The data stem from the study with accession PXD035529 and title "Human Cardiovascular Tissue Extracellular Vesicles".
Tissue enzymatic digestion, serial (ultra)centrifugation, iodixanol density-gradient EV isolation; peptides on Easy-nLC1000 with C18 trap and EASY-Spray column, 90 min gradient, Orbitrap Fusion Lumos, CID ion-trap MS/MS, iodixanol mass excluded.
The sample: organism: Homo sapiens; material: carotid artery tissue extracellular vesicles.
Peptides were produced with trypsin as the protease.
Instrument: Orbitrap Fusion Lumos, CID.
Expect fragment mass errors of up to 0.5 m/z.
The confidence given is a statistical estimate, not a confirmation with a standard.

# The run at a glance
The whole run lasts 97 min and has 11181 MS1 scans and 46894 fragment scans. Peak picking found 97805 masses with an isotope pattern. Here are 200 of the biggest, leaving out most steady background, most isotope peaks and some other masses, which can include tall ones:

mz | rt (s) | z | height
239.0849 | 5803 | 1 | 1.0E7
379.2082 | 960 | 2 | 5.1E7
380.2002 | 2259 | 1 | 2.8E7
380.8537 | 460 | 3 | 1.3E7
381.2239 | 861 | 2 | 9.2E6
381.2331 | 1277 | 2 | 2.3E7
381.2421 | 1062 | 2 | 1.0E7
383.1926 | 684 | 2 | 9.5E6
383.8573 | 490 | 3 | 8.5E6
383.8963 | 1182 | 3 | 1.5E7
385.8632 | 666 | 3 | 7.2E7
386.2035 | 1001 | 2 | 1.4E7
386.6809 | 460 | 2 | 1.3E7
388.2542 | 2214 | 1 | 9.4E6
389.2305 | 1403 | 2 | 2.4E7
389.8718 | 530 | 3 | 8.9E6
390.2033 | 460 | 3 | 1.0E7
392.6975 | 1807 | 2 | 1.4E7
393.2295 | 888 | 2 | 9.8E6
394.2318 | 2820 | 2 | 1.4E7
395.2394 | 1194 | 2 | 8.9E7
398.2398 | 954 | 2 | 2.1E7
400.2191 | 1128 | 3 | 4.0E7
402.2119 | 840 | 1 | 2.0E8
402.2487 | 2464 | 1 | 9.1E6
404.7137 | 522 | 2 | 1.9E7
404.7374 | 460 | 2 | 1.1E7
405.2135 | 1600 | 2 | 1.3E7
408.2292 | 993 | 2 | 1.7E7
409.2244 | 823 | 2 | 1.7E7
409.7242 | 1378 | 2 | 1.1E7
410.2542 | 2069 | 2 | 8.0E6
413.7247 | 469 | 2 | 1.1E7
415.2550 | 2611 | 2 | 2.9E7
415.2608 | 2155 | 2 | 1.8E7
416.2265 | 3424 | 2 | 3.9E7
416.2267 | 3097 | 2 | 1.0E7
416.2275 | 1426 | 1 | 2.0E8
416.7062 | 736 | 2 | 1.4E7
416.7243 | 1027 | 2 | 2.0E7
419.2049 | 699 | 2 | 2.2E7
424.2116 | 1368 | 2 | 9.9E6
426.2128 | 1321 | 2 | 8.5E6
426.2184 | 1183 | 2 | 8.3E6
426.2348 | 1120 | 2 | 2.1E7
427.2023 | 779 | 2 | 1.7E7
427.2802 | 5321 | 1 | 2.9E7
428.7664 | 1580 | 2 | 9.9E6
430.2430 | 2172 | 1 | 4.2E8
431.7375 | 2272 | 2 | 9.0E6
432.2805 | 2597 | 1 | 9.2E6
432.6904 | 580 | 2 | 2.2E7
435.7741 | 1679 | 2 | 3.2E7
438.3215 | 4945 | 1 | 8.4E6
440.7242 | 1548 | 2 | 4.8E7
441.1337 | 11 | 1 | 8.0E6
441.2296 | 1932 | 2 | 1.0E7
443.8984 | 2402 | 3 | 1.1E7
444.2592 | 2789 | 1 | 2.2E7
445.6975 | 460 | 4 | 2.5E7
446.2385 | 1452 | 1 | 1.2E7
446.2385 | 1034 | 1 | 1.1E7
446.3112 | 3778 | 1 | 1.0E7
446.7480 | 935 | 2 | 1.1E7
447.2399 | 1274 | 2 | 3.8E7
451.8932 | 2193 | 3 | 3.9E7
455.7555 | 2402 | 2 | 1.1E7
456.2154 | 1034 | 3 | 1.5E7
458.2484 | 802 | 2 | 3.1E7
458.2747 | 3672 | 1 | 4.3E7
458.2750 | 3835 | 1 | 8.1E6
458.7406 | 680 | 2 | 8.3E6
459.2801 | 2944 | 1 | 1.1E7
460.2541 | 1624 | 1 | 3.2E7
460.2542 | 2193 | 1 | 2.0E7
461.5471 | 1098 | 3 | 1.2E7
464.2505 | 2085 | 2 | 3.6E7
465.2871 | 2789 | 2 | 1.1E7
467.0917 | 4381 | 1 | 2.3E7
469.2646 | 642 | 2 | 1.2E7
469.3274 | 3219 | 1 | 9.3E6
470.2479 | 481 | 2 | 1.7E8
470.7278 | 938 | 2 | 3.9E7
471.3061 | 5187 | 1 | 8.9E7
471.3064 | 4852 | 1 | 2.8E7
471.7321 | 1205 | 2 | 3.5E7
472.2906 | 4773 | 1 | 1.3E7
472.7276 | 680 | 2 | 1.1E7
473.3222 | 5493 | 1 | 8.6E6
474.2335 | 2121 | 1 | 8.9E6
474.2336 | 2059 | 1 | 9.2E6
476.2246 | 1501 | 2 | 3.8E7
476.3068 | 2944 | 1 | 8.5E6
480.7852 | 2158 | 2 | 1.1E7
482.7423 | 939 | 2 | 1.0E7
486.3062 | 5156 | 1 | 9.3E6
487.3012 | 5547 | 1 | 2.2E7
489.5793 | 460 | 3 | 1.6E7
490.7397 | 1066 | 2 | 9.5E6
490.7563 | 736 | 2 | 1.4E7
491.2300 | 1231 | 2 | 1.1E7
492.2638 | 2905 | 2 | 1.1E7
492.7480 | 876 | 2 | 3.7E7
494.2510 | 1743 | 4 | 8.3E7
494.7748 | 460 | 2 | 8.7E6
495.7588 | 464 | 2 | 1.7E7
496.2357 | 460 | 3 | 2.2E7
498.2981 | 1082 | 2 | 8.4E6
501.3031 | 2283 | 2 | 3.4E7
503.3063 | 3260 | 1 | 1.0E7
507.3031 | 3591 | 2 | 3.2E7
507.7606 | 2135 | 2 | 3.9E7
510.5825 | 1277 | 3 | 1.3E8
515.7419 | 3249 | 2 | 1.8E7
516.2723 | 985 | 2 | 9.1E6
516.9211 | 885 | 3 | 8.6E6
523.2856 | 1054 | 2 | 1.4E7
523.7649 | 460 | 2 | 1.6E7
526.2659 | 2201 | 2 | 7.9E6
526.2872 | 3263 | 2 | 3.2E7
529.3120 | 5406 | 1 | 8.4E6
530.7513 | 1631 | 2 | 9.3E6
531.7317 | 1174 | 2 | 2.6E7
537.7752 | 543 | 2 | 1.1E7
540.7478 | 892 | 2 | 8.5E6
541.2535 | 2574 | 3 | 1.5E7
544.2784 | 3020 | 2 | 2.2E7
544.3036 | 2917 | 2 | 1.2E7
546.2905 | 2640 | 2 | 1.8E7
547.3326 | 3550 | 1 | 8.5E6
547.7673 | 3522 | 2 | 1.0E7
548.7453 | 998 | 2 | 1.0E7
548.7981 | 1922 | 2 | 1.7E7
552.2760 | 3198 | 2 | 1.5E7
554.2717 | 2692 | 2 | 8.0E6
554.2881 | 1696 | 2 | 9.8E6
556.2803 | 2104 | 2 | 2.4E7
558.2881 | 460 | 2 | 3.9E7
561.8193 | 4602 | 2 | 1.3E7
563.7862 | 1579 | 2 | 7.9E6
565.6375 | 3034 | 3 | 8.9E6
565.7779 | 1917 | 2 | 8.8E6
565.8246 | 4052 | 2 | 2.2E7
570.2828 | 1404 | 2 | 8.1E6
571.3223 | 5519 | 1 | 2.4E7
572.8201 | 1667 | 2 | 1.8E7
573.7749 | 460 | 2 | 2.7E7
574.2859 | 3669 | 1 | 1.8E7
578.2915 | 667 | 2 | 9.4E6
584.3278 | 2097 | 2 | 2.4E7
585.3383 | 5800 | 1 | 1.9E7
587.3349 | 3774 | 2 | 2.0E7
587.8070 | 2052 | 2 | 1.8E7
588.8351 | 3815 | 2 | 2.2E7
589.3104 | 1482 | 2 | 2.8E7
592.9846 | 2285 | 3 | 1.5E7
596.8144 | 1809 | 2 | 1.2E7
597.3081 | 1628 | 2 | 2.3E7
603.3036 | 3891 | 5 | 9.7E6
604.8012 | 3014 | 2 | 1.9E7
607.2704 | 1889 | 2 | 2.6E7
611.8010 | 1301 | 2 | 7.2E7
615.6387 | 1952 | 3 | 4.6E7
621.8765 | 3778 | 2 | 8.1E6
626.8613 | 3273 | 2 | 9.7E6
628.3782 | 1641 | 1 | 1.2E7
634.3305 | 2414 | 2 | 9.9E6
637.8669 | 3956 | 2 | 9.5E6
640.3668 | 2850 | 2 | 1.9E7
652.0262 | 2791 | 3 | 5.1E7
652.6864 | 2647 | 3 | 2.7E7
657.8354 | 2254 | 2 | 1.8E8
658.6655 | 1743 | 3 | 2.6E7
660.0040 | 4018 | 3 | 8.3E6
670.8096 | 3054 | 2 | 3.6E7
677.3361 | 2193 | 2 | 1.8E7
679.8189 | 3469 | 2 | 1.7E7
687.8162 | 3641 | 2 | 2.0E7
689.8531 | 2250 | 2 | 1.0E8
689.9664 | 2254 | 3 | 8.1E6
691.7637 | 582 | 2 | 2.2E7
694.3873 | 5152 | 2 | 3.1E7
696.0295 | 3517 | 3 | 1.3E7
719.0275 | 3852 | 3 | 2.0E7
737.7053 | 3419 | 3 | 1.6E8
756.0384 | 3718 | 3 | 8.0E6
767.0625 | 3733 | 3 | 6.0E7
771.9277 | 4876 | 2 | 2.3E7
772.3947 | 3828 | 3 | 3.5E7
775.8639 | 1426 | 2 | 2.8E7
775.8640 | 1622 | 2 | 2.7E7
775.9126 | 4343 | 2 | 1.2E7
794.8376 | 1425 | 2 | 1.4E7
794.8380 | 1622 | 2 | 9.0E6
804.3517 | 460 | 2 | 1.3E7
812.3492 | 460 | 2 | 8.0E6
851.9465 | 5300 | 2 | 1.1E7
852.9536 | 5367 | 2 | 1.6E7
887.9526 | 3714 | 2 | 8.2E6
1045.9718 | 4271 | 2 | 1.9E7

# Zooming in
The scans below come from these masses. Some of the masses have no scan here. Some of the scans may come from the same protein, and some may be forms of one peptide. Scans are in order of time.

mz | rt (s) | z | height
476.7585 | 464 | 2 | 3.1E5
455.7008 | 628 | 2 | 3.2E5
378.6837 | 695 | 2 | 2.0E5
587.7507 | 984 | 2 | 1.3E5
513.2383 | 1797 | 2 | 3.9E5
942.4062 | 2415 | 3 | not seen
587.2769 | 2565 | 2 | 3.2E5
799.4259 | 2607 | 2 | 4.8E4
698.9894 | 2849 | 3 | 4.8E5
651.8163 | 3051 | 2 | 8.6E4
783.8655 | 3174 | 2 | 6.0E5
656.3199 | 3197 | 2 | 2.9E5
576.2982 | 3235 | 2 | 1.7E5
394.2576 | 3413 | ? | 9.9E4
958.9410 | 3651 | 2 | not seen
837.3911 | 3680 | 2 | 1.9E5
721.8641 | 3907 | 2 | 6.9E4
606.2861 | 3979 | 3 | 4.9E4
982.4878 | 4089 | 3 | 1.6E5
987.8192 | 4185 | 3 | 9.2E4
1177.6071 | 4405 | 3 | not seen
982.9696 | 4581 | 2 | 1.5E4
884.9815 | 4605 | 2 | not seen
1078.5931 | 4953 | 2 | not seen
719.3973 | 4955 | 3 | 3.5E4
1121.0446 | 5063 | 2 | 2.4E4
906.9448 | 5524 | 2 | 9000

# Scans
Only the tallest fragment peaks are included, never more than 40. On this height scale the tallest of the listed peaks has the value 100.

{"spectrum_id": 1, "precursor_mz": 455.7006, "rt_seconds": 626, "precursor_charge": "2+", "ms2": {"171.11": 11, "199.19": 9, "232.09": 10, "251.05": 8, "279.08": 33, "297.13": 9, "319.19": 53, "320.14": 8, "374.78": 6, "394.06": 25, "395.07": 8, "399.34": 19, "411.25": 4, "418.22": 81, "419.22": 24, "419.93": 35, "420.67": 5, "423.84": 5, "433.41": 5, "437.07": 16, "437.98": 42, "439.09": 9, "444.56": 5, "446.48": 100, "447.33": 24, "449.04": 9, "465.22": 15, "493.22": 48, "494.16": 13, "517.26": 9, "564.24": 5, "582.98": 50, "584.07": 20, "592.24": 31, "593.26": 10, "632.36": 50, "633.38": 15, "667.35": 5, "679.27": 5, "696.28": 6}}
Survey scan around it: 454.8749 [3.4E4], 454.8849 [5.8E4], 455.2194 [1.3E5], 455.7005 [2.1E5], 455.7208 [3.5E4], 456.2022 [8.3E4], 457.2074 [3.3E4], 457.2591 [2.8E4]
Potential peptides:
  DM(diox)DVVSGR (highly likely)
Source protein: Fibulin-5 (FBLN5, Q9UBX5)
Assigned peaks: 232.09 [y2], 319.19 [y3], 418.22 [y4], 517.26 [y5], 632.36 [y6], 279.08 [b2], 394.06 [b3], 493.22 [b4], 592.24 [b5], 679.27 [b6], 251.05 [a2], 465.22 [a4], 564.24 [a5], 446.48 [precursor-H2O 2+], 395.07 [b3 13C], 419.22 [y4 13C], 494.16 [b4 13C], 593.26 [b5 13C], 633.38 [y6 13C]

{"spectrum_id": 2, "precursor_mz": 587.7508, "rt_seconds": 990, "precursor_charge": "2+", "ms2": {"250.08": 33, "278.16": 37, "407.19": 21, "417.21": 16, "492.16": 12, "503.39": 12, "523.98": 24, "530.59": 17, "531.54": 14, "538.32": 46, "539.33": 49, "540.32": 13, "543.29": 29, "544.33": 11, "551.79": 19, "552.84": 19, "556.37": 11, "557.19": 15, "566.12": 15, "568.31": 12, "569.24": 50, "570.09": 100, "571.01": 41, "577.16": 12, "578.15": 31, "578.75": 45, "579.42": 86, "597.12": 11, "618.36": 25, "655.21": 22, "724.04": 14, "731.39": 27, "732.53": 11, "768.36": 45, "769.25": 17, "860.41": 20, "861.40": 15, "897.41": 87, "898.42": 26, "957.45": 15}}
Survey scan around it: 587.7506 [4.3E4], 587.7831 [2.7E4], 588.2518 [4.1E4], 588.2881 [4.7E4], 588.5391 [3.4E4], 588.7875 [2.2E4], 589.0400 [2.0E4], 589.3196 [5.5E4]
Potential peptides:
  NYELM(diox)ESEK (highly likely)
Source protein: Erlin-2 (ERLIN2, O94905)
Assigned peaks: 492.16 [y4], 655.21 [y5], 768.36 [y6], 897.41 [y7], 278.16 [b2], 407.19 [b3], 250.08 [a2], 578.75 [precursor-H2O 2+], 769.25 [y6 13C], 898.42 [y7 13C]

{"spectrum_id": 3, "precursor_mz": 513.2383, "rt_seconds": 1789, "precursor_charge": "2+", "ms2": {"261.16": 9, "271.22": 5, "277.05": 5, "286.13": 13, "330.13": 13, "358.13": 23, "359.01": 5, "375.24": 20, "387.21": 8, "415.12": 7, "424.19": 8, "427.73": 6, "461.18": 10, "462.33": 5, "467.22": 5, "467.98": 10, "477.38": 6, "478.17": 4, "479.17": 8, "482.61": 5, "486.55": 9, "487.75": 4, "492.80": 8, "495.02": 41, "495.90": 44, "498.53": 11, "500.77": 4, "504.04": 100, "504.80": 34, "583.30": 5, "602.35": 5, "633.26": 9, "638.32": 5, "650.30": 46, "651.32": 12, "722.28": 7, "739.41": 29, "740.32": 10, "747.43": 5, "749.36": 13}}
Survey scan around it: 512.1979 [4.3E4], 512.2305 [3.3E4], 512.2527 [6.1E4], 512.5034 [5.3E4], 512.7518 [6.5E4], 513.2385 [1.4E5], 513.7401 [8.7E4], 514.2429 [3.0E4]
Potential peptides:
  EFVGNW(diox)NK (highly likely)
Source protein: Lactadherin (MFGE8, Q08431)
Assigned peaks: 261.16 [y2], 479.17 [y3], 650.30 [y5], 749.36 [y6], 375.24 [y6 2+], 277.05 [b2], 461.18 [y3-H2O], 633.26 [y5-NH3], 358.13 [b3-H2O], 415.12 [b4-H2O], 747.43 [b6-H2O], 504.04 [precursor-H2O 2+], 359.01 [b3-H2O 13C], 651.32 [y5 13C]

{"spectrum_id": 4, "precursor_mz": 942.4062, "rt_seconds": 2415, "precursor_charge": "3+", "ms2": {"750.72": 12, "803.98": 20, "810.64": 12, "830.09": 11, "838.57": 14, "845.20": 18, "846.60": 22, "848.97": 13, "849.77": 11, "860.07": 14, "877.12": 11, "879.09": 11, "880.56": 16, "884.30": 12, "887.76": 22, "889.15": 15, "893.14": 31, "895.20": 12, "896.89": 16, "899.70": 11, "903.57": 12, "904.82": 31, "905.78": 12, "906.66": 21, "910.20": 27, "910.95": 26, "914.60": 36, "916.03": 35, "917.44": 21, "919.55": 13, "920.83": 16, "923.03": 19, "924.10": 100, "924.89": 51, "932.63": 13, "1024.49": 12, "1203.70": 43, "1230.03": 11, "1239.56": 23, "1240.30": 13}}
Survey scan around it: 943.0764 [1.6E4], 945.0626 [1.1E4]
Potential peptides:
  M(diox)GQAGSTISNSHAQPFDFPDDNQNSK (less likely)
Source protein: Gap junction alpha-1 protein (GJA1, P17302), if the peptide is right
Assigned peaks: 917.44 [y8], 880.56 [y15 2+], 924.10 [y16 2+], 1024.49 [y18 2+], 1203.70 [y22 2+]

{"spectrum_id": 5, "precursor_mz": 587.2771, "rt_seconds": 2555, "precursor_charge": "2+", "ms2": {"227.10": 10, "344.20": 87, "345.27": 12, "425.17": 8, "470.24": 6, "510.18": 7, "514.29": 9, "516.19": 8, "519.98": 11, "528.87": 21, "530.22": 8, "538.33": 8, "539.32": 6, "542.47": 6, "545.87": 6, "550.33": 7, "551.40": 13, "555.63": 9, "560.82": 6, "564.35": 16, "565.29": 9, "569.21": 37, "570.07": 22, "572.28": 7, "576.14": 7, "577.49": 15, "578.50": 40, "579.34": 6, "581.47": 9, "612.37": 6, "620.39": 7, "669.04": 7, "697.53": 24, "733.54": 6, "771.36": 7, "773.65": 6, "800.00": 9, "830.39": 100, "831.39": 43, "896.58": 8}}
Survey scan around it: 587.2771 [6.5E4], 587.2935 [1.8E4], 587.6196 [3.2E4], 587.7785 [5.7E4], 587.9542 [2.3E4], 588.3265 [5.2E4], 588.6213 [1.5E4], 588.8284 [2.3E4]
Potential peptides: no confident match

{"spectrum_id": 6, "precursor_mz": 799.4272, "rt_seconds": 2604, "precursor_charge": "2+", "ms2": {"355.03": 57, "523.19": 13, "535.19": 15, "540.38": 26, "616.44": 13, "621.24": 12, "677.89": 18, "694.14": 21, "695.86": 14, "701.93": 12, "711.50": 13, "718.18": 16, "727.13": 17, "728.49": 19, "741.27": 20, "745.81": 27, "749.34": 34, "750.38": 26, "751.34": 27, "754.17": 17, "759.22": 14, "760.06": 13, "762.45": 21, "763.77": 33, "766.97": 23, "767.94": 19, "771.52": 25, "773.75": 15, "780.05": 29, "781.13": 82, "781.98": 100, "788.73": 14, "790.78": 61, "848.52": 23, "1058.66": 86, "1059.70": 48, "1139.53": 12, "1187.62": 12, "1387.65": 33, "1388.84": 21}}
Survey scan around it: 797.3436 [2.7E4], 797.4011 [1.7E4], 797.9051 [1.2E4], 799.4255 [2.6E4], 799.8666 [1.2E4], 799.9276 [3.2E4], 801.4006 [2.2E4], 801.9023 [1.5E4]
Potential peptides:
  PLSNQPIVTISADDK (highly likely)
Source protein: Cadherin-11 (CDH11, P55287)
Assigned peaks: 535.19 [y5], 749.34 [y7], 848.52 [y8], 1058.66 [y10], 1387.65 [y13], 540.38 [b5], 523.19 [b5-NH3], 790.78 [precursor-H2O 2+], 1059.70 [y10 13C], 1388.84 [y13 13C]

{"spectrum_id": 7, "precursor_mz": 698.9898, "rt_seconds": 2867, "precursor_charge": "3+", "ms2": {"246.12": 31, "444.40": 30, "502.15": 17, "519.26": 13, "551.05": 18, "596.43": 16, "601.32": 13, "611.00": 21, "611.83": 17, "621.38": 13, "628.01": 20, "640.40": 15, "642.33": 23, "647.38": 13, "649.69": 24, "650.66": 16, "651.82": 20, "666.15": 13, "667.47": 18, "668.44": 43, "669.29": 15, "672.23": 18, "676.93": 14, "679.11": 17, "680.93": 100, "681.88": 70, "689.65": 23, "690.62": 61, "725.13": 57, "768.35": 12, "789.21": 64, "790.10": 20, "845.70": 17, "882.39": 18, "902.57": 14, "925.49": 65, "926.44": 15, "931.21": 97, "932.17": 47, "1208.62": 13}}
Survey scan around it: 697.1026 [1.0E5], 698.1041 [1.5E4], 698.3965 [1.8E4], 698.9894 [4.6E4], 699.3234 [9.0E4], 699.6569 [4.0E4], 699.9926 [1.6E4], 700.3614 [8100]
Potential peptides:
  AM(diox)GNLQIDFADPSRADDAR (highly likely)
Source protein: Guanine nucleotide-binding protein G(i) subunit alpha-2 (GNAI2, P04899)
Assigned peaks: 246.12 [y2], 444.40 [y8 2+], 611.00 [y11 2+], 668.44 [y12 2+], 725.13 [y13 2+], 789.21 [y14 2+], 845.70 [y15 2+], 902.57 [y16 2+], 931.21 [y17 2+], 519.26 [b5], 647.38 [b6], 1208.62 [b11], 925.49 [b17 2+], 502.15 [b5-NH3 or y9 2+]

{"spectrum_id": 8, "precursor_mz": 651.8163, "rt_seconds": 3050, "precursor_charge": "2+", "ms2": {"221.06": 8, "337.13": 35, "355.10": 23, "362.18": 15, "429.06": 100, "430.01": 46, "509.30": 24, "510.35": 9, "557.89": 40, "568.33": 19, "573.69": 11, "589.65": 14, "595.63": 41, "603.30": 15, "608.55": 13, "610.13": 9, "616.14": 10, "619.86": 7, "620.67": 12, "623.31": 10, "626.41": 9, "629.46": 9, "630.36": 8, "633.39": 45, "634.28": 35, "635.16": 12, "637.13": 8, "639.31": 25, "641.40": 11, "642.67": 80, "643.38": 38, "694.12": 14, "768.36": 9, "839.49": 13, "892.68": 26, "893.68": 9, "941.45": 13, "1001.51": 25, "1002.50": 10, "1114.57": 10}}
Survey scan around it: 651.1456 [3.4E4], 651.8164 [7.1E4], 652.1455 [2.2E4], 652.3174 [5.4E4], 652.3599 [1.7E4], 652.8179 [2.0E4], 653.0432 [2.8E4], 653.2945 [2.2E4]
Potential peptides:
  STLM(diox)DTLFNTK (highly likely)
Source protein: Septin-11 (SEPTIN11, Q9NVA2) (or a close relative)
Assigned peaks: 362.18 [y3], 509.30 [y4], 1001.51 [y8], 1114.57 [y9], 557.89 [y9 2+], 608.55 [y10 2+], 941.45 [b8], 642.67 [precursor-H2O 2+], 510.35 [y4 13C], 1002.50 [y8 13C]

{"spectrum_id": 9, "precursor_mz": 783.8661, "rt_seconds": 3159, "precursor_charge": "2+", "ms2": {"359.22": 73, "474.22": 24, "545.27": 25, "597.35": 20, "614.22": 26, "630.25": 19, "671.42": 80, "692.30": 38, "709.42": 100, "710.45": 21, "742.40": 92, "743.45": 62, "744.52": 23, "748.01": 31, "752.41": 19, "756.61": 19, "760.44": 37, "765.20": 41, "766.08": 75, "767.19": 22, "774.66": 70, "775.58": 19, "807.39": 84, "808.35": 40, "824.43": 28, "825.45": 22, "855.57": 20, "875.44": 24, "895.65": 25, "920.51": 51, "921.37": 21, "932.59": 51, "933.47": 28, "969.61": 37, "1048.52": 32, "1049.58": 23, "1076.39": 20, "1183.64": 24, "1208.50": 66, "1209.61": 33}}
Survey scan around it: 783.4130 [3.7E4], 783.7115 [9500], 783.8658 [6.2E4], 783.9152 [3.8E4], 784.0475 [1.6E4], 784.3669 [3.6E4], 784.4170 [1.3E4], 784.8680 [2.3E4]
Potential peptides:
  AM(diox)GNLQIDFADPSR (more likely than not)
Source protein: Guanine nucleotide-binding protein G(i) subunit alpha-2 (GNAI2, P04899), if the peptide is right
Assigned peaks: 359.22 [y3], 474.22 [y4], 545.27 [y5], 692.30 [y6], 807.39 [y7], 920.51 [y8], 1048.52 [y9], 760.44 [b7], 875.44 [b8], 1208.50 [b11], 630.25 [b6-NH3], 742.40 [b7-H2O], 1076.39 [b10-NH3], 774.66 [precursor-H2O 2+], 808.35 [y7 13C], 921.37 [y8 13C], 1049.58 [y9 13C], 1209.61 [b11 13C]

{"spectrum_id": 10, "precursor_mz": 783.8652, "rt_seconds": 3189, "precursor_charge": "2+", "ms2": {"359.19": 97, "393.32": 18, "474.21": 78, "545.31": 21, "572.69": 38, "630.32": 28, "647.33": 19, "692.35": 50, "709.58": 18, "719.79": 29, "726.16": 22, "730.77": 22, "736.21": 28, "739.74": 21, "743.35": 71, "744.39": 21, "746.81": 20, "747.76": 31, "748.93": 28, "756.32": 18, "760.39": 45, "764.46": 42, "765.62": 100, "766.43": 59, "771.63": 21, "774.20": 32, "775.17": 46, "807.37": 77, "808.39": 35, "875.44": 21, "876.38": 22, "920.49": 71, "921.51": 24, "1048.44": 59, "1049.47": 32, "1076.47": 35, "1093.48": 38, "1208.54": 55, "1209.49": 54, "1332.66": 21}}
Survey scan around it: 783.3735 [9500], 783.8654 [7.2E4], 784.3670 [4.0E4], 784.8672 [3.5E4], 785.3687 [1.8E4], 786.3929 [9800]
Potential peptides:
  AM(diox)GNLQIDFADPSR (highly likely)
Source protein: Guanine nucleotide-binding protein G(i) subunit alpha-2 (GNAI2, P04899)
Assigned peaks: 359.19 [y3], 474.21 [y4], 545.31 [y5], 692.35 [y6], 807.37 [y7], 920.49 [y8], 1048.44 [y9], 1332.66 [y12], 647.33 [b6], 760.39 [b7], 875.44 [b8], 1093.48 [b10], 1208.54 [b11], 630.32 [b6-NH3], 743.35 [b7-NH3], 1076.47 [b10-NH3], 775.17 [precursor-H2O 2+], 744.39 [b7-NH3 13C], 808.39 [y7 13C], 921.51 [y8 13C], 1049.47 [y9 13C]

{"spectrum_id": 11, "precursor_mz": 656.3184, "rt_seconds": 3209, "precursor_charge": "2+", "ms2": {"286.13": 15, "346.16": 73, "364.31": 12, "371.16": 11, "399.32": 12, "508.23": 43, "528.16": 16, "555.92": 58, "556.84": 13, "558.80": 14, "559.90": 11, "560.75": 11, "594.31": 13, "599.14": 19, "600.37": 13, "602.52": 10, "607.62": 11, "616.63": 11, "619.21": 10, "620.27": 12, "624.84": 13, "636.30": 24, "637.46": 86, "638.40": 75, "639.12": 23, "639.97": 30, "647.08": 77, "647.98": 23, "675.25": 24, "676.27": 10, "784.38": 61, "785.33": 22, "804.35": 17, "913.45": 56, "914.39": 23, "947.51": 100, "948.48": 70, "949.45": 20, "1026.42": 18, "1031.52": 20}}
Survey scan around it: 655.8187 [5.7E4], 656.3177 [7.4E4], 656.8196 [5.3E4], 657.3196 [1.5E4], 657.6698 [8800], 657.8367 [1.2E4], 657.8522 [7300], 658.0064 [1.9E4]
Potential peptides:
  VGEIEFEGLM(diox)R (highly likely)
Source protein: Gamma-adducin (ADD3, Q9UEY8)
Assigned peaks: 508.23 [y4], 637.46 [y5], 784.38 [y6], 913.45 [y7], 1026.42 [y8], 286.13 [b3], 399.32 [b4], 528.16 [b5], 675.25 [b6], 804.35 [b7], 619.21 [y5-H2O], 620.27 [y5-NH3], 371.16 [a4], 647.08 [precursor-H2O 2+], 676.27 [b6 13C], 785.33 [y6 13C], 914.39 [y7 13C]

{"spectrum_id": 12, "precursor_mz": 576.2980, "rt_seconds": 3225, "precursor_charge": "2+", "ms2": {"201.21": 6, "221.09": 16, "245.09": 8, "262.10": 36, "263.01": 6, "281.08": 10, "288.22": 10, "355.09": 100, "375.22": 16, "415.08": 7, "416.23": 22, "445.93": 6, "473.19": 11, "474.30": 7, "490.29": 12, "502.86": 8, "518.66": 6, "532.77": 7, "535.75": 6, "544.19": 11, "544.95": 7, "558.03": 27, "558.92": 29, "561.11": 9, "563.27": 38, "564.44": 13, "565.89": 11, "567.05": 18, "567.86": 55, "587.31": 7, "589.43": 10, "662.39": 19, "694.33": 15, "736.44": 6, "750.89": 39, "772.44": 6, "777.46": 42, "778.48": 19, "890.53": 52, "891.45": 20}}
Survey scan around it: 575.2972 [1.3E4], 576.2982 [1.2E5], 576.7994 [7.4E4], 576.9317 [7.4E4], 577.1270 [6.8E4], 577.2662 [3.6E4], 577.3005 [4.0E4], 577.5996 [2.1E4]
Potential peptides:
  M(ox)NIDFINIR (almost certain)
Source protein: V/A-type H+-transporting ATPase subunit C (SAMN02745248_00739, A0A1M6LF96, Hathewaya proteolytica)
Assigned peaks: 288.22 [y2], 662.39 [y5], 777.46 [y6], 890.53 [y7], 445.93 [y7 2+], 502.86 [y8 2+], 262.10 [b2], 375.22 [b3], 490.29 [b4], 245.09 [b2-NH3], 473.19 [b4-NH3], 778.48 [y6 13C], 891.45 [y7 13C]

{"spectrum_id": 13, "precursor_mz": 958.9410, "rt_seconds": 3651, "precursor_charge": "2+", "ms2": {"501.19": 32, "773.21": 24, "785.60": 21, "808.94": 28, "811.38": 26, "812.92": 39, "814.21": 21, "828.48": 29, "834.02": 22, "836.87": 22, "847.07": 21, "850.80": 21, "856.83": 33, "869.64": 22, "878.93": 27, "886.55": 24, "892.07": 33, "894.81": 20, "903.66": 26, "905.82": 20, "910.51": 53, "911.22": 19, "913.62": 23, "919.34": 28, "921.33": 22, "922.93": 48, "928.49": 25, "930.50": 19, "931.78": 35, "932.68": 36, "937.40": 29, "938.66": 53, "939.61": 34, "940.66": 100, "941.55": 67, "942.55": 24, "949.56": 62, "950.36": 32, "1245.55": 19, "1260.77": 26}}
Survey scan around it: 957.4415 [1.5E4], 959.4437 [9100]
Potential peptides: no confident match

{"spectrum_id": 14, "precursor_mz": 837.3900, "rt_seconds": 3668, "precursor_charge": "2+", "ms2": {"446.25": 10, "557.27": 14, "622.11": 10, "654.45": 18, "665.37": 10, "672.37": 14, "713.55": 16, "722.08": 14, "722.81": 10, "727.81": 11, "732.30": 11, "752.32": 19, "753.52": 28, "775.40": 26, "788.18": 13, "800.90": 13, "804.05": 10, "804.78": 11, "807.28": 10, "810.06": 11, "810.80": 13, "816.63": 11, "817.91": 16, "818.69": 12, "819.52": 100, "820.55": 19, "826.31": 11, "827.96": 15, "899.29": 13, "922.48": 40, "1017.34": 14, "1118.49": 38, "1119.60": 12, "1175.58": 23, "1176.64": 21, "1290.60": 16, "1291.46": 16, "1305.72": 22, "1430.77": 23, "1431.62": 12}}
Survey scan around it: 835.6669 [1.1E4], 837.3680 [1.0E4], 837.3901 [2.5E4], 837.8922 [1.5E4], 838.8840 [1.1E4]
Potential peptides:
  GM(diox)YDGPVFDLTTTPK (highly likely)
Source protein: Dihydropyrimidinase-related protein 3 (DPYSL3, Q14195)
Assigned peaks: 446.25 [y4], 775.40 [y7], 922.48 [y8], 1118.49 [y10], 1175.58 [y11], 1290.60 [y12], 752.32 [b7], 899.29 [b8], 1119.60 [y10 13C], 1176.64 [y11 13C], 1291.46 [y12 13C]

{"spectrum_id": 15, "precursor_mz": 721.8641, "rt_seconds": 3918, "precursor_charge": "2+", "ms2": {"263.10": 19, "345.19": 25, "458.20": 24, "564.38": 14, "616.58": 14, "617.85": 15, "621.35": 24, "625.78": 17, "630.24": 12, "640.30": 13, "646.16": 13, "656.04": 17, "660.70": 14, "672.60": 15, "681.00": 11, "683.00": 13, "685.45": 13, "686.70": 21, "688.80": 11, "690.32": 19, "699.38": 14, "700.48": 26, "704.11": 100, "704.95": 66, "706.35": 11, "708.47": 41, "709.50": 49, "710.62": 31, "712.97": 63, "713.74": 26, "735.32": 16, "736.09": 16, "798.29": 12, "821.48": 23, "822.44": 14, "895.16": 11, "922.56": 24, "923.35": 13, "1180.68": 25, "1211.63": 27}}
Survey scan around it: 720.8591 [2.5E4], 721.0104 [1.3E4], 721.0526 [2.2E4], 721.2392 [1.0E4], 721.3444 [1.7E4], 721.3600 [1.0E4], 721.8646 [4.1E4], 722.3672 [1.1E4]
Potential peptides:
  VM(diox)EETLSYLLGR (highly likely)
Source protein: Arginase-1 (ARG1, P05089)
Assigned peaks: 345.19 [y3], 458.20 [y4], 621.35 [y5], 708.47 [y6], 821.48 [y7], 922.56 [y8], 1180.68 [y10], 672.60 [y11 2+], 263.10 [b2], 735.32 [b6], 1211.63 [b10], 712.97 [precursor-H2O 2+]

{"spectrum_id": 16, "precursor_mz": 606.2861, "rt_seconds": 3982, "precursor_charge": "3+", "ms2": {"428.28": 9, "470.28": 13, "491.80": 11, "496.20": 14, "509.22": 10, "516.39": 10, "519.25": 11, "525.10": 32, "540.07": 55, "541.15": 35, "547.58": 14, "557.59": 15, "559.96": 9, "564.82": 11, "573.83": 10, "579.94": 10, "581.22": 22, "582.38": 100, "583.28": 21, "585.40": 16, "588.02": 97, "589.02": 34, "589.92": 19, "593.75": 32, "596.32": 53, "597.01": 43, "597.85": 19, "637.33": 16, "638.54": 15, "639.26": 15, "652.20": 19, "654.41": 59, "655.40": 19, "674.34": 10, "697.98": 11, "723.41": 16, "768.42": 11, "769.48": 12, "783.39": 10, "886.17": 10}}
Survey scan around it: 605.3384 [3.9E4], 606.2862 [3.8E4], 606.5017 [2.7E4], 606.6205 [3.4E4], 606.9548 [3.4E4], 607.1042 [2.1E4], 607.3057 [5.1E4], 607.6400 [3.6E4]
Potential peptides:
  LNLEAINYM(diox)AADGDFK (highly likely)
Source protein: Galectin-1 (LGALS1, P09382)
Assigned peaks: 581.22 [y5], 652.20 [y6], 723.41 [y7], 886.17 [y8], 525.10 [y9 2+], 582.38 [y10 2+], 674.34 [y12 2+], 470.28 [b4], 654.41 [b6], 768.42 [b7], 637.33 [b6-NH3], 655.40 [b6 13C]

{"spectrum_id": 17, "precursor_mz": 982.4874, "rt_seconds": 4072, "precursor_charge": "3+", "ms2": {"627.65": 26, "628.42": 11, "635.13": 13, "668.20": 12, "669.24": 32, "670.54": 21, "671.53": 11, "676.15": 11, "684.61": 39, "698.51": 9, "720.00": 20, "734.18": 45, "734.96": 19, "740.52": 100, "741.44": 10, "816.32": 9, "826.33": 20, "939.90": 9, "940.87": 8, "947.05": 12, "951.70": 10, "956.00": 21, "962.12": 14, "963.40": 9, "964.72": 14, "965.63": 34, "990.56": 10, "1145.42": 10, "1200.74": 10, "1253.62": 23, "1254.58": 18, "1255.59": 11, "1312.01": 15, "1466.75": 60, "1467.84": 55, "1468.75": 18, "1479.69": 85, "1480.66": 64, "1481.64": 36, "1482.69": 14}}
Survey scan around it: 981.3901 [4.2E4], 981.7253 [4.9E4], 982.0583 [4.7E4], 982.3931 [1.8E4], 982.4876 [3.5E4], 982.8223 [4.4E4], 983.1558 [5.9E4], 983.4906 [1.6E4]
Potential peptides:
  AALAGGTTM(ox)IIDHVVPEPESSLTEAYEK (about even)
Source protein: Dihydropyrimidinase-related protein 3 (DPYSL3, Q14195), if the peptide is right
Assigned peaks: 1253.62 [y11], 627.65 [y11 2+], 1479.69 [y13], 965.63 [y17 2+], 635.13 [b13 2+], 684.61 [b14 2+], 1466.75 [b15], 734.18 [b15 2+], 740.52 [y6 or y13 2+], 1254.58 [y11 13C], 1467.84 [b15 13C], 1480.66 [y13 13C]

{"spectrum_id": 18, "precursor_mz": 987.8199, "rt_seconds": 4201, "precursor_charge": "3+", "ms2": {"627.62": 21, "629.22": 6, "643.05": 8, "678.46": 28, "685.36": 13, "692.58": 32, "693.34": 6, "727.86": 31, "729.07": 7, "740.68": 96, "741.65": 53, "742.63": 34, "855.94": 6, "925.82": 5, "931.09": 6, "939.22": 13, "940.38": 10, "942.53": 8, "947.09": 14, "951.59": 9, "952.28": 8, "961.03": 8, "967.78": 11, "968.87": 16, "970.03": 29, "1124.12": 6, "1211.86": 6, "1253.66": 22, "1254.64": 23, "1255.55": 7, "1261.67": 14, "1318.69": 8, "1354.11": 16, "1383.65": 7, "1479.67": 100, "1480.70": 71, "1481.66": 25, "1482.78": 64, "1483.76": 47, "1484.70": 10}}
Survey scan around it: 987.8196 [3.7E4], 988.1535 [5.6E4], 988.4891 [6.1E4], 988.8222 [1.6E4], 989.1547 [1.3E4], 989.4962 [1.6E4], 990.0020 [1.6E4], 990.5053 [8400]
Potential peptides:
  AALAGGTTM(ox)IIDH(ox)VVPEPESSLTEAYEK (less likely)
Source protein: Dihydropyrimidinase-related protein 3 (DPYSL3, Q14195), if the peptide is right
Assigned peaks: 1253.66 [y11], 627.62 [y11 2+], 1479.67 [y13], 740.68 [y13 2+], 1354.11 [y25 2+], 643.05 [b13 2+], 1383.65 [b14], 692.58 [b14 2+], 1482.78 [b15], 1480.70 [y13 13C], 1483.76 [b15 13C]

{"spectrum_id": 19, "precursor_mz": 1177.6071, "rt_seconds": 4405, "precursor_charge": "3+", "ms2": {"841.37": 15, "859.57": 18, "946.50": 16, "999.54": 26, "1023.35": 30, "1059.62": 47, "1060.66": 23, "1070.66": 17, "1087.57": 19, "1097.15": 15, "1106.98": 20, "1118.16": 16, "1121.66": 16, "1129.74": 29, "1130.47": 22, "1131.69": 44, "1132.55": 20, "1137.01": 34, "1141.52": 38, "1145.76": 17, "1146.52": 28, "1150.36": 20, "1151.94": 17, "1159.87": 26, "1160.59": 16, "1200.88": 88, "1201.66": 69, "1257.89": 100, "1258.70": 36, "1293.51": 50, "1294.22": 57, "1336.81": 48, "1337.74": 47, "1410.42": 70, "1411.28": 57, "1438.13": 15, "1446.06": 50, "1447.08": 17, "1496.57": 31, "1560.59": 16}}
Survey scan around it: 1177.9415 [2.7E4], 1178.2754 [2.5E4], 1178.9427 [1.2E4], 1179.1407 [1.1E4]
Potential peptides:
  VIQAQTAFSANPANPAILSEASAPIPHDGNLYPR (highly likely)
Source protein: Syntenin-1 (SDCBP, O00560)
Assigned peaks: 1059.62 [y20 2+], 1151.94 [y22 2+], 1200.88 [y23 2+], 1257.89 [y24 2+], 1293.51 [y25 2+], 1336.81 [y26 2+], 1410.42 [y27 2+], 1446.06 [y28 2+], 1496.57 [y29 2+], 1560.59 [y30 2+], 1106.98 [y32 3+], 859.57 [b8], 946.50 [b9], 1131.69 [b11], 841.37 [b8-H2O], 999.54 [b10-H2O], 1118.16 [b23-H2O 2+], 1132.55 [b11 13C]

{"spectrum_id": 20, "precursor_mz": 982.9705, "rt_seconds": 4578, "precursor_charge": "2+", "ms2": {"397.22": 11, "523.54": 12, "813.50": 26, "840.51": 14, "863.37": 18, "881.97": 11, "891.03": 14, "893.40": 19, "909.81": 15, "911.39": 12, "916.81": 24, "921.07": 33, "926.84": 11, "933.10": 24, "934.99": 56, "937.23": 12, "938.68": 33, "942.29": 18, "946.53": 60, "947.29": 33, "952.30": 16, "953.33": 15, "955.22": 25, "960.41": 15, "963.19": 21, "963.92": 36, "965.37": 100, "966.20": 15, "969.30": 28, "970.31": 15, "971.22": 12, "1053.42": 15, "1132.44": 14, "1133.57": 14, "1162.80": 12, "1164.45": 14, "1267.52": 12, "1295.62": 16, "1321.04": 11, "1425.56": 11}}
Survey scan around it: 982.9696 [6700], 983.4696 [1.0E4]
Potential peptides:
  IAQDLEM(diox)YGVNYFEIK (about even)
Source protein: Radixin (RDX, P35241), if the peptide is right
Assigned peaks: 813.50 [y6], 969.30 [y8], 1132.44 [y9], 1295.62 [y10], 891.03 [y14 2+], 1053.42 [b9], 881.97 [y14-H2O 2+], 970.31 [y8 13C]

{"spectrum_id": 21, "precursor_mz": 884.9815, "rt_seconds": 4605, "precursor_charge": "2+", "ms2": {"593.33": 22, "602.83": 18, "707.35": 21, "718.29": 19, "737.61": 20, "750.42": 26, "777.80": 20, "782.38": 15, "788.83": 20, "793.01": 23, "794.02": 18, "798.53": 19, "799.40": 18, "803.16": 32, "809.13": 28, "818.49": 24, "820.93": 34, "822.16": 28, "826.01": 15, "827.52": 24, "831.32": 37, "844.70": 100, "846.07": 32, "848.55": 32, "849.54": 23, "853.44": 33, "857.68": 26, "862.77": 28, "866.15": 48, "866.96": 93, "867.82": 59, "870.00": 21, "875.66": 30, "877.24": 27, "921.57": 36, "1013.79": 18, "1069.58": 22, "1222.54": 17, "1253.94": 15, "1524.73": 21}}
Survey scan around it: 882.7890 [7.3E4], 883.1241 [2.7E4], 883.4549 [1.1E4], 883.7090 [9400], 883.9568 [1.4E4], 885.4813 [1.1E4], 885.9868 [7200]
Potential peptides:
  AVVYSNTIQSIM(diox)AIVK (less likely)
Source protein: Guanine nucleotide-binding protein G(i) subunit alpha-2 (GNAI2, P04899), if the peptide is right
Assigned peaks: 593.33 [y5], 921.57 [y8], 750.42 [y13 2+], 848.55 [b8], 718.29 [b7-NH3], 707.35 [a7]

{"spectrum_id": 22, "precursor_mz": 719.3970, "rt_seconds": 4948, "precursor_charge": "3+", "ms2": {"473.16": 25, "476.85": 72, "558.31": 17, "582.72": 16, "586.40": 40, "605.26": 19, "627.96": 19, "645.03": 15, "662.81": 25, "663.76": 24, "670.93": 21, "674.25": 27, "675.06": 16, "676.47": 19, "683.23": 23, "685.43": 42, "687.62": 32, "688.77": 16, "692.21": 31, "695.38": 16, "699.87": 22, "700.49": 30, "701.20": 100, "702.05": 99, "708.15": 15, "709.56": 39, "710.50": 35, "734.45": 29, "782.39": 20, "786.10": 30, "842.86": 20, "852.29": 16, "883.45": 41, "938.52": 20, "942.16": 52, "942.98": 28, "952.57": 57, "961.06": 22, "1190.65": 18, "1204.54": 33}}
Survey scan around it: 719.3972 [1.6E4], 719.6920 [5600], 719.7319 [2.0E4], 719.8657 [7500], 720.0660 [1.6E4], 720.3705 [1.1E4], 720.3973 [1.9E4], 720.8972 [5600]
Potential peptides:
  LALQQDLTSM(diox)APGLVIQAVR (about even)
Source protein: Erlin-2 (ERLIN2, O94905), if the peptide is right
Assigned peaks: 473.16 [y4], 586.40 [y5], 685.43 [y6], 952.57 [y9], 476.85 [y9 2+], 687.62 [y13 2+], 782.39 [b7], 883.45 [b8], 1204.54 [b11], 786.10 [b15 2+], 842.86 [b16 2+], 942.16 [b18 2+], 558.31 [b10-H2O 2+], 670.93 [b13-H2O 2+]

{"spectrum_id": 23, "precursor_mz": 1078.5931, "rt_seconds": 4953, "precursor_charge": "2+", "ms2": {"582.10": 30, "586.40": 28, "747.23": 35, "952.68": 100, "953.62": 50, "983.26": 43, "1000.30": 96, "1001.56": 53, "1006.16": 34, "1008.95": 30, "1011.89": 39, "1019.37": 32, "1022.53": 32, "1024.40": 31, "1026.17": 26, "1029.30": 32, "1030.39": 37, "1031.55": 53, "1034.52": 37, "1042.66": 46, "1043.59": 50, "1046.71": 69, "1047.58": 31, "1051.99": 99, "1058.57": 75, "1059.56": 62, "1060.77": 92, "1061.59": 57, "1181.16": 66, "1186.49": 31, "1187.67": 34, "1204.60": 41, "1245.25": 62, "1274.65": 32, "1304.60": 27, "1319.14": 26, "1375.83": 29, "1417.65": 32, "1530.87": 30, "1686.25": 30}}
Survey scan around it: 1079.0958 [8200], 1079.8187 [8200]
Potential peptides:
  LALQQDLTSM(diox)APGLVIQAVR (less likely)
Source protein: Erlin-2 (ERLIN2, O94905), if the peptide is right
Assigned peaks: 586.40 [y5], 952.68 [y9], 1186.49 [y11], 1204.60 [b11], 953.62 [y9 13C]

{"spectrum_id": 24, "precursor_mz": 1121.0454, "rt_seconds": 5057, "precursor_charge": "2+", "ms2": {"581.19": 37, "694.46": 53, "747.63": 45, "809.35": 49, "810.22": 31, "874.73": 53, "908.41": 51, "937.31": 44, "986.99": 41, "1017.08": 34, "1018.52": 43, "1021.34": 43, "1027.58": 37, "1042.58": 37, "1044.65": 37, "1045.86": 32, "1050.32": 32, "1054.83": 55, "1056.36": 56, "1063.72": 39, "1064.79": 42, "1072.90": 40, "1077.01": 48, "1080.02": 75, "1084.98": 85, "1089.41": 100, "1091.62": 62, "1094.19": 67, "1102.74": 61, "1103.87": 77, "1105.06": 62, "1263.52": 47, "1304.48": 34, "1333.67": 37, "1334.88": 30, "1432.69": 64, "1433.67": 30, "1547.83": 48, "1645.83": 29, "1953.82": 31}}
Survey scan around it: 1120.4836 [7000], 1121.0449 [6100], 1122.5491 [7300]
Potential peptides:
  DNSM(diox)TLLQATLDIVETETSK (less likely)
Source protein: 24-hydroxycholesterol 7-alpha-hydroxylase (CYP39A1, Q9NYL5), if the peptide is right
Assigned peaks: 1021.34 [y9], 1547.83 [y14], 1063.72 [y19 2+], 581.19 [b5], 694.46 [y6 or b6]

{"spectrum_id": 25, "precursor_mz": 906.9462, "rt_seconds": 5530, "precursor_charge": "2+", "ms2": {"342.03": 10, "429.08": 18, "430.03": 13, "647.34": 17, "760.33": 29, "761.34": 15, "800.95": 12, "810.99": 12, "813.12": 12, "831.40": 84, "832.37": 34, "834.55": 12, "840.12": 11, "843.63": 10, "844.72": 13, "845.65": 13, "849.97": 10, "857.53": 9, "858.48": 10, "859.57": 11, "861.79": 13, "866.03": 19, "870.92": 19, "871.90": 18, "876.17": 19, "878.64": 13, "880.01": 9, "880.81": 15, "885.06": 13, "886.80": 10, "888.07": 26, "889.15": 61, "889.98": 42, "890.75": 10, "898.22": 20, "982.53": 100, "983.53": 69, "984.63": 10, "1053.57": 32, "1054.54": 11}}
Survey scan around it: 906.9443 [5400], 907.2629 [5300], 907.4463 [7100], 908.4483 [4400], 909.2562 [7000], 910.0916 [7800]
Potential peptides:
  (pyro)-QFTATDLAPESAYIFR (highly likely)
Source protein: Protein sidekick-1 (SDK1, Q7Z5N4)
Assigned peaks: 982.53 [y8], 1053.57 [y9], 647.34 [b6], 760.33 [b7], 831.40 [b8], 898.22 [precursor-H2O 2+], 761.34 [b7 13C], 832.37 [b8 13C], 983.53 [y8 13C], 1054.54 [y9 13C]

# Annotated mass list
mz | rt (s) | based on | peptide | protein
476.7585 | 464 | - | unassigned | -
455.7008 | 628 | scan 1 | DM(diox)DVVSGR | FBLN5
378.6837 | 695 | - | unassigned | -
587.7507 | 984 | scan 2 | NYELM(diox)ESEK | ERLIN2
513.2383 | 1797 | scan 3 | EFVGNW(diox)NK | MFGE8
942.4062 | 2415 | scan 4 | M(diox)GQAGSTISNSHAQPFDFPDDNQNSK (only a guess) | GJA1, if the peptide is right
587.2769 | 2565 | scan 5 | unassigned | -
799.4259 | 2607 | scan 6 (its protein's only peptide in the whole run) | PLSNQPIVTISADDK | CDH11 (rests on one peptide)
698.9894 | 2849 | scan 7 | AM(diox)GNLQIDFADPSRADDAR | GNAI2
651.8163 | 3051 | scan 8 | STLM(diox)DTLFNTK | SEPTIN11 (or a close relative)
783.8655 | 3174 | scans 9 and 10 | AM(diox)GNLQIDFADPSR | GNAI2
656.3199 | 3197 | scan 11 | VGEIEFEGLM(diox)R | ADD3
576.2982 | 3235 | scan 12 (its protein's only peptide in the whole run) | M(ox)NIDFINIR | V/A-type H+-transporting ATPase subunit C (A0A1M6LF96) (rests on one peptide)
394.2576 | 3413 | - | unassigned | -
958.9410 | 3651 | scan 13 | unassigned | -
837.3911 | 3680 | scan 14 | GM(diox)YDGPVFDLTTTPK | DPYSL3
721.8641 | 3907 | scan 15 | VM(diox)EETLSYLLGR | ARG1
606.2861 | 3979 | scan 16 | LNLEAINYM(diox)AADGDFK | LGALS1
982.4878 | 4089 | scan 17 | AALAGGTTM(ox)IIDHVVPEPESSLTEAYEK (only a guess) | DPYSL3, if the peptide is right
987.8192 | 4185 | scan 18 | AALAGGTTM(ox)IIDH(ox)VVPEPESSLTEAYEK (only a guess) | DPYSL3, if the peptide is right
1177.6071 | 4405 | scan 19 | VIQAQTAFSANPANPAILSEASAPIPHDGNLYPR | SDCBP
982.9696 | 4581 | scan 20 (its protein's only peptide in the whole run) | IAQDLEM(diox)YGVNYFEIK (only a guess) | RDX, if the peptide is right (rests on one peptide)
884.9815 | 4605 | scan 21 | AVVYSNTIQSIM(diox)AIVK (only a guess) | GNAI2, if the peptide is right
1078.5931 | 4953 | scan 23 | LALQQDLTSM(diox)APGLVIQAVR (only a guess) | ERLIN2, if the peptide is right
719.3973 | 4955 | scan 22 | LALQQDLTSM(diox)APGLVIQAVR (only a guess) | ERLIN2, if the peptide is right
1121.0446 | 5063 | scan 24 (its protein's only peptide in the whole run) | DNSM(diox)TLLQATLDIVETETSK (only a guess) | CYP39A1, if the peptide is right (rests on one peptide)
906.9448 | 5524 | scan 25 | (pyro)-QFTATDLAPESAYIFR | SDK1

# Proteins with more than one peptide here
- Scans 7 and 10: 2 peptides of Guanine nucleotide-binding protein G(i) subunit alpha-2 (GNAI2, P04899). These scans cover residues 87-105 of its 355 residues. Scans 9 and 21 may belong here too.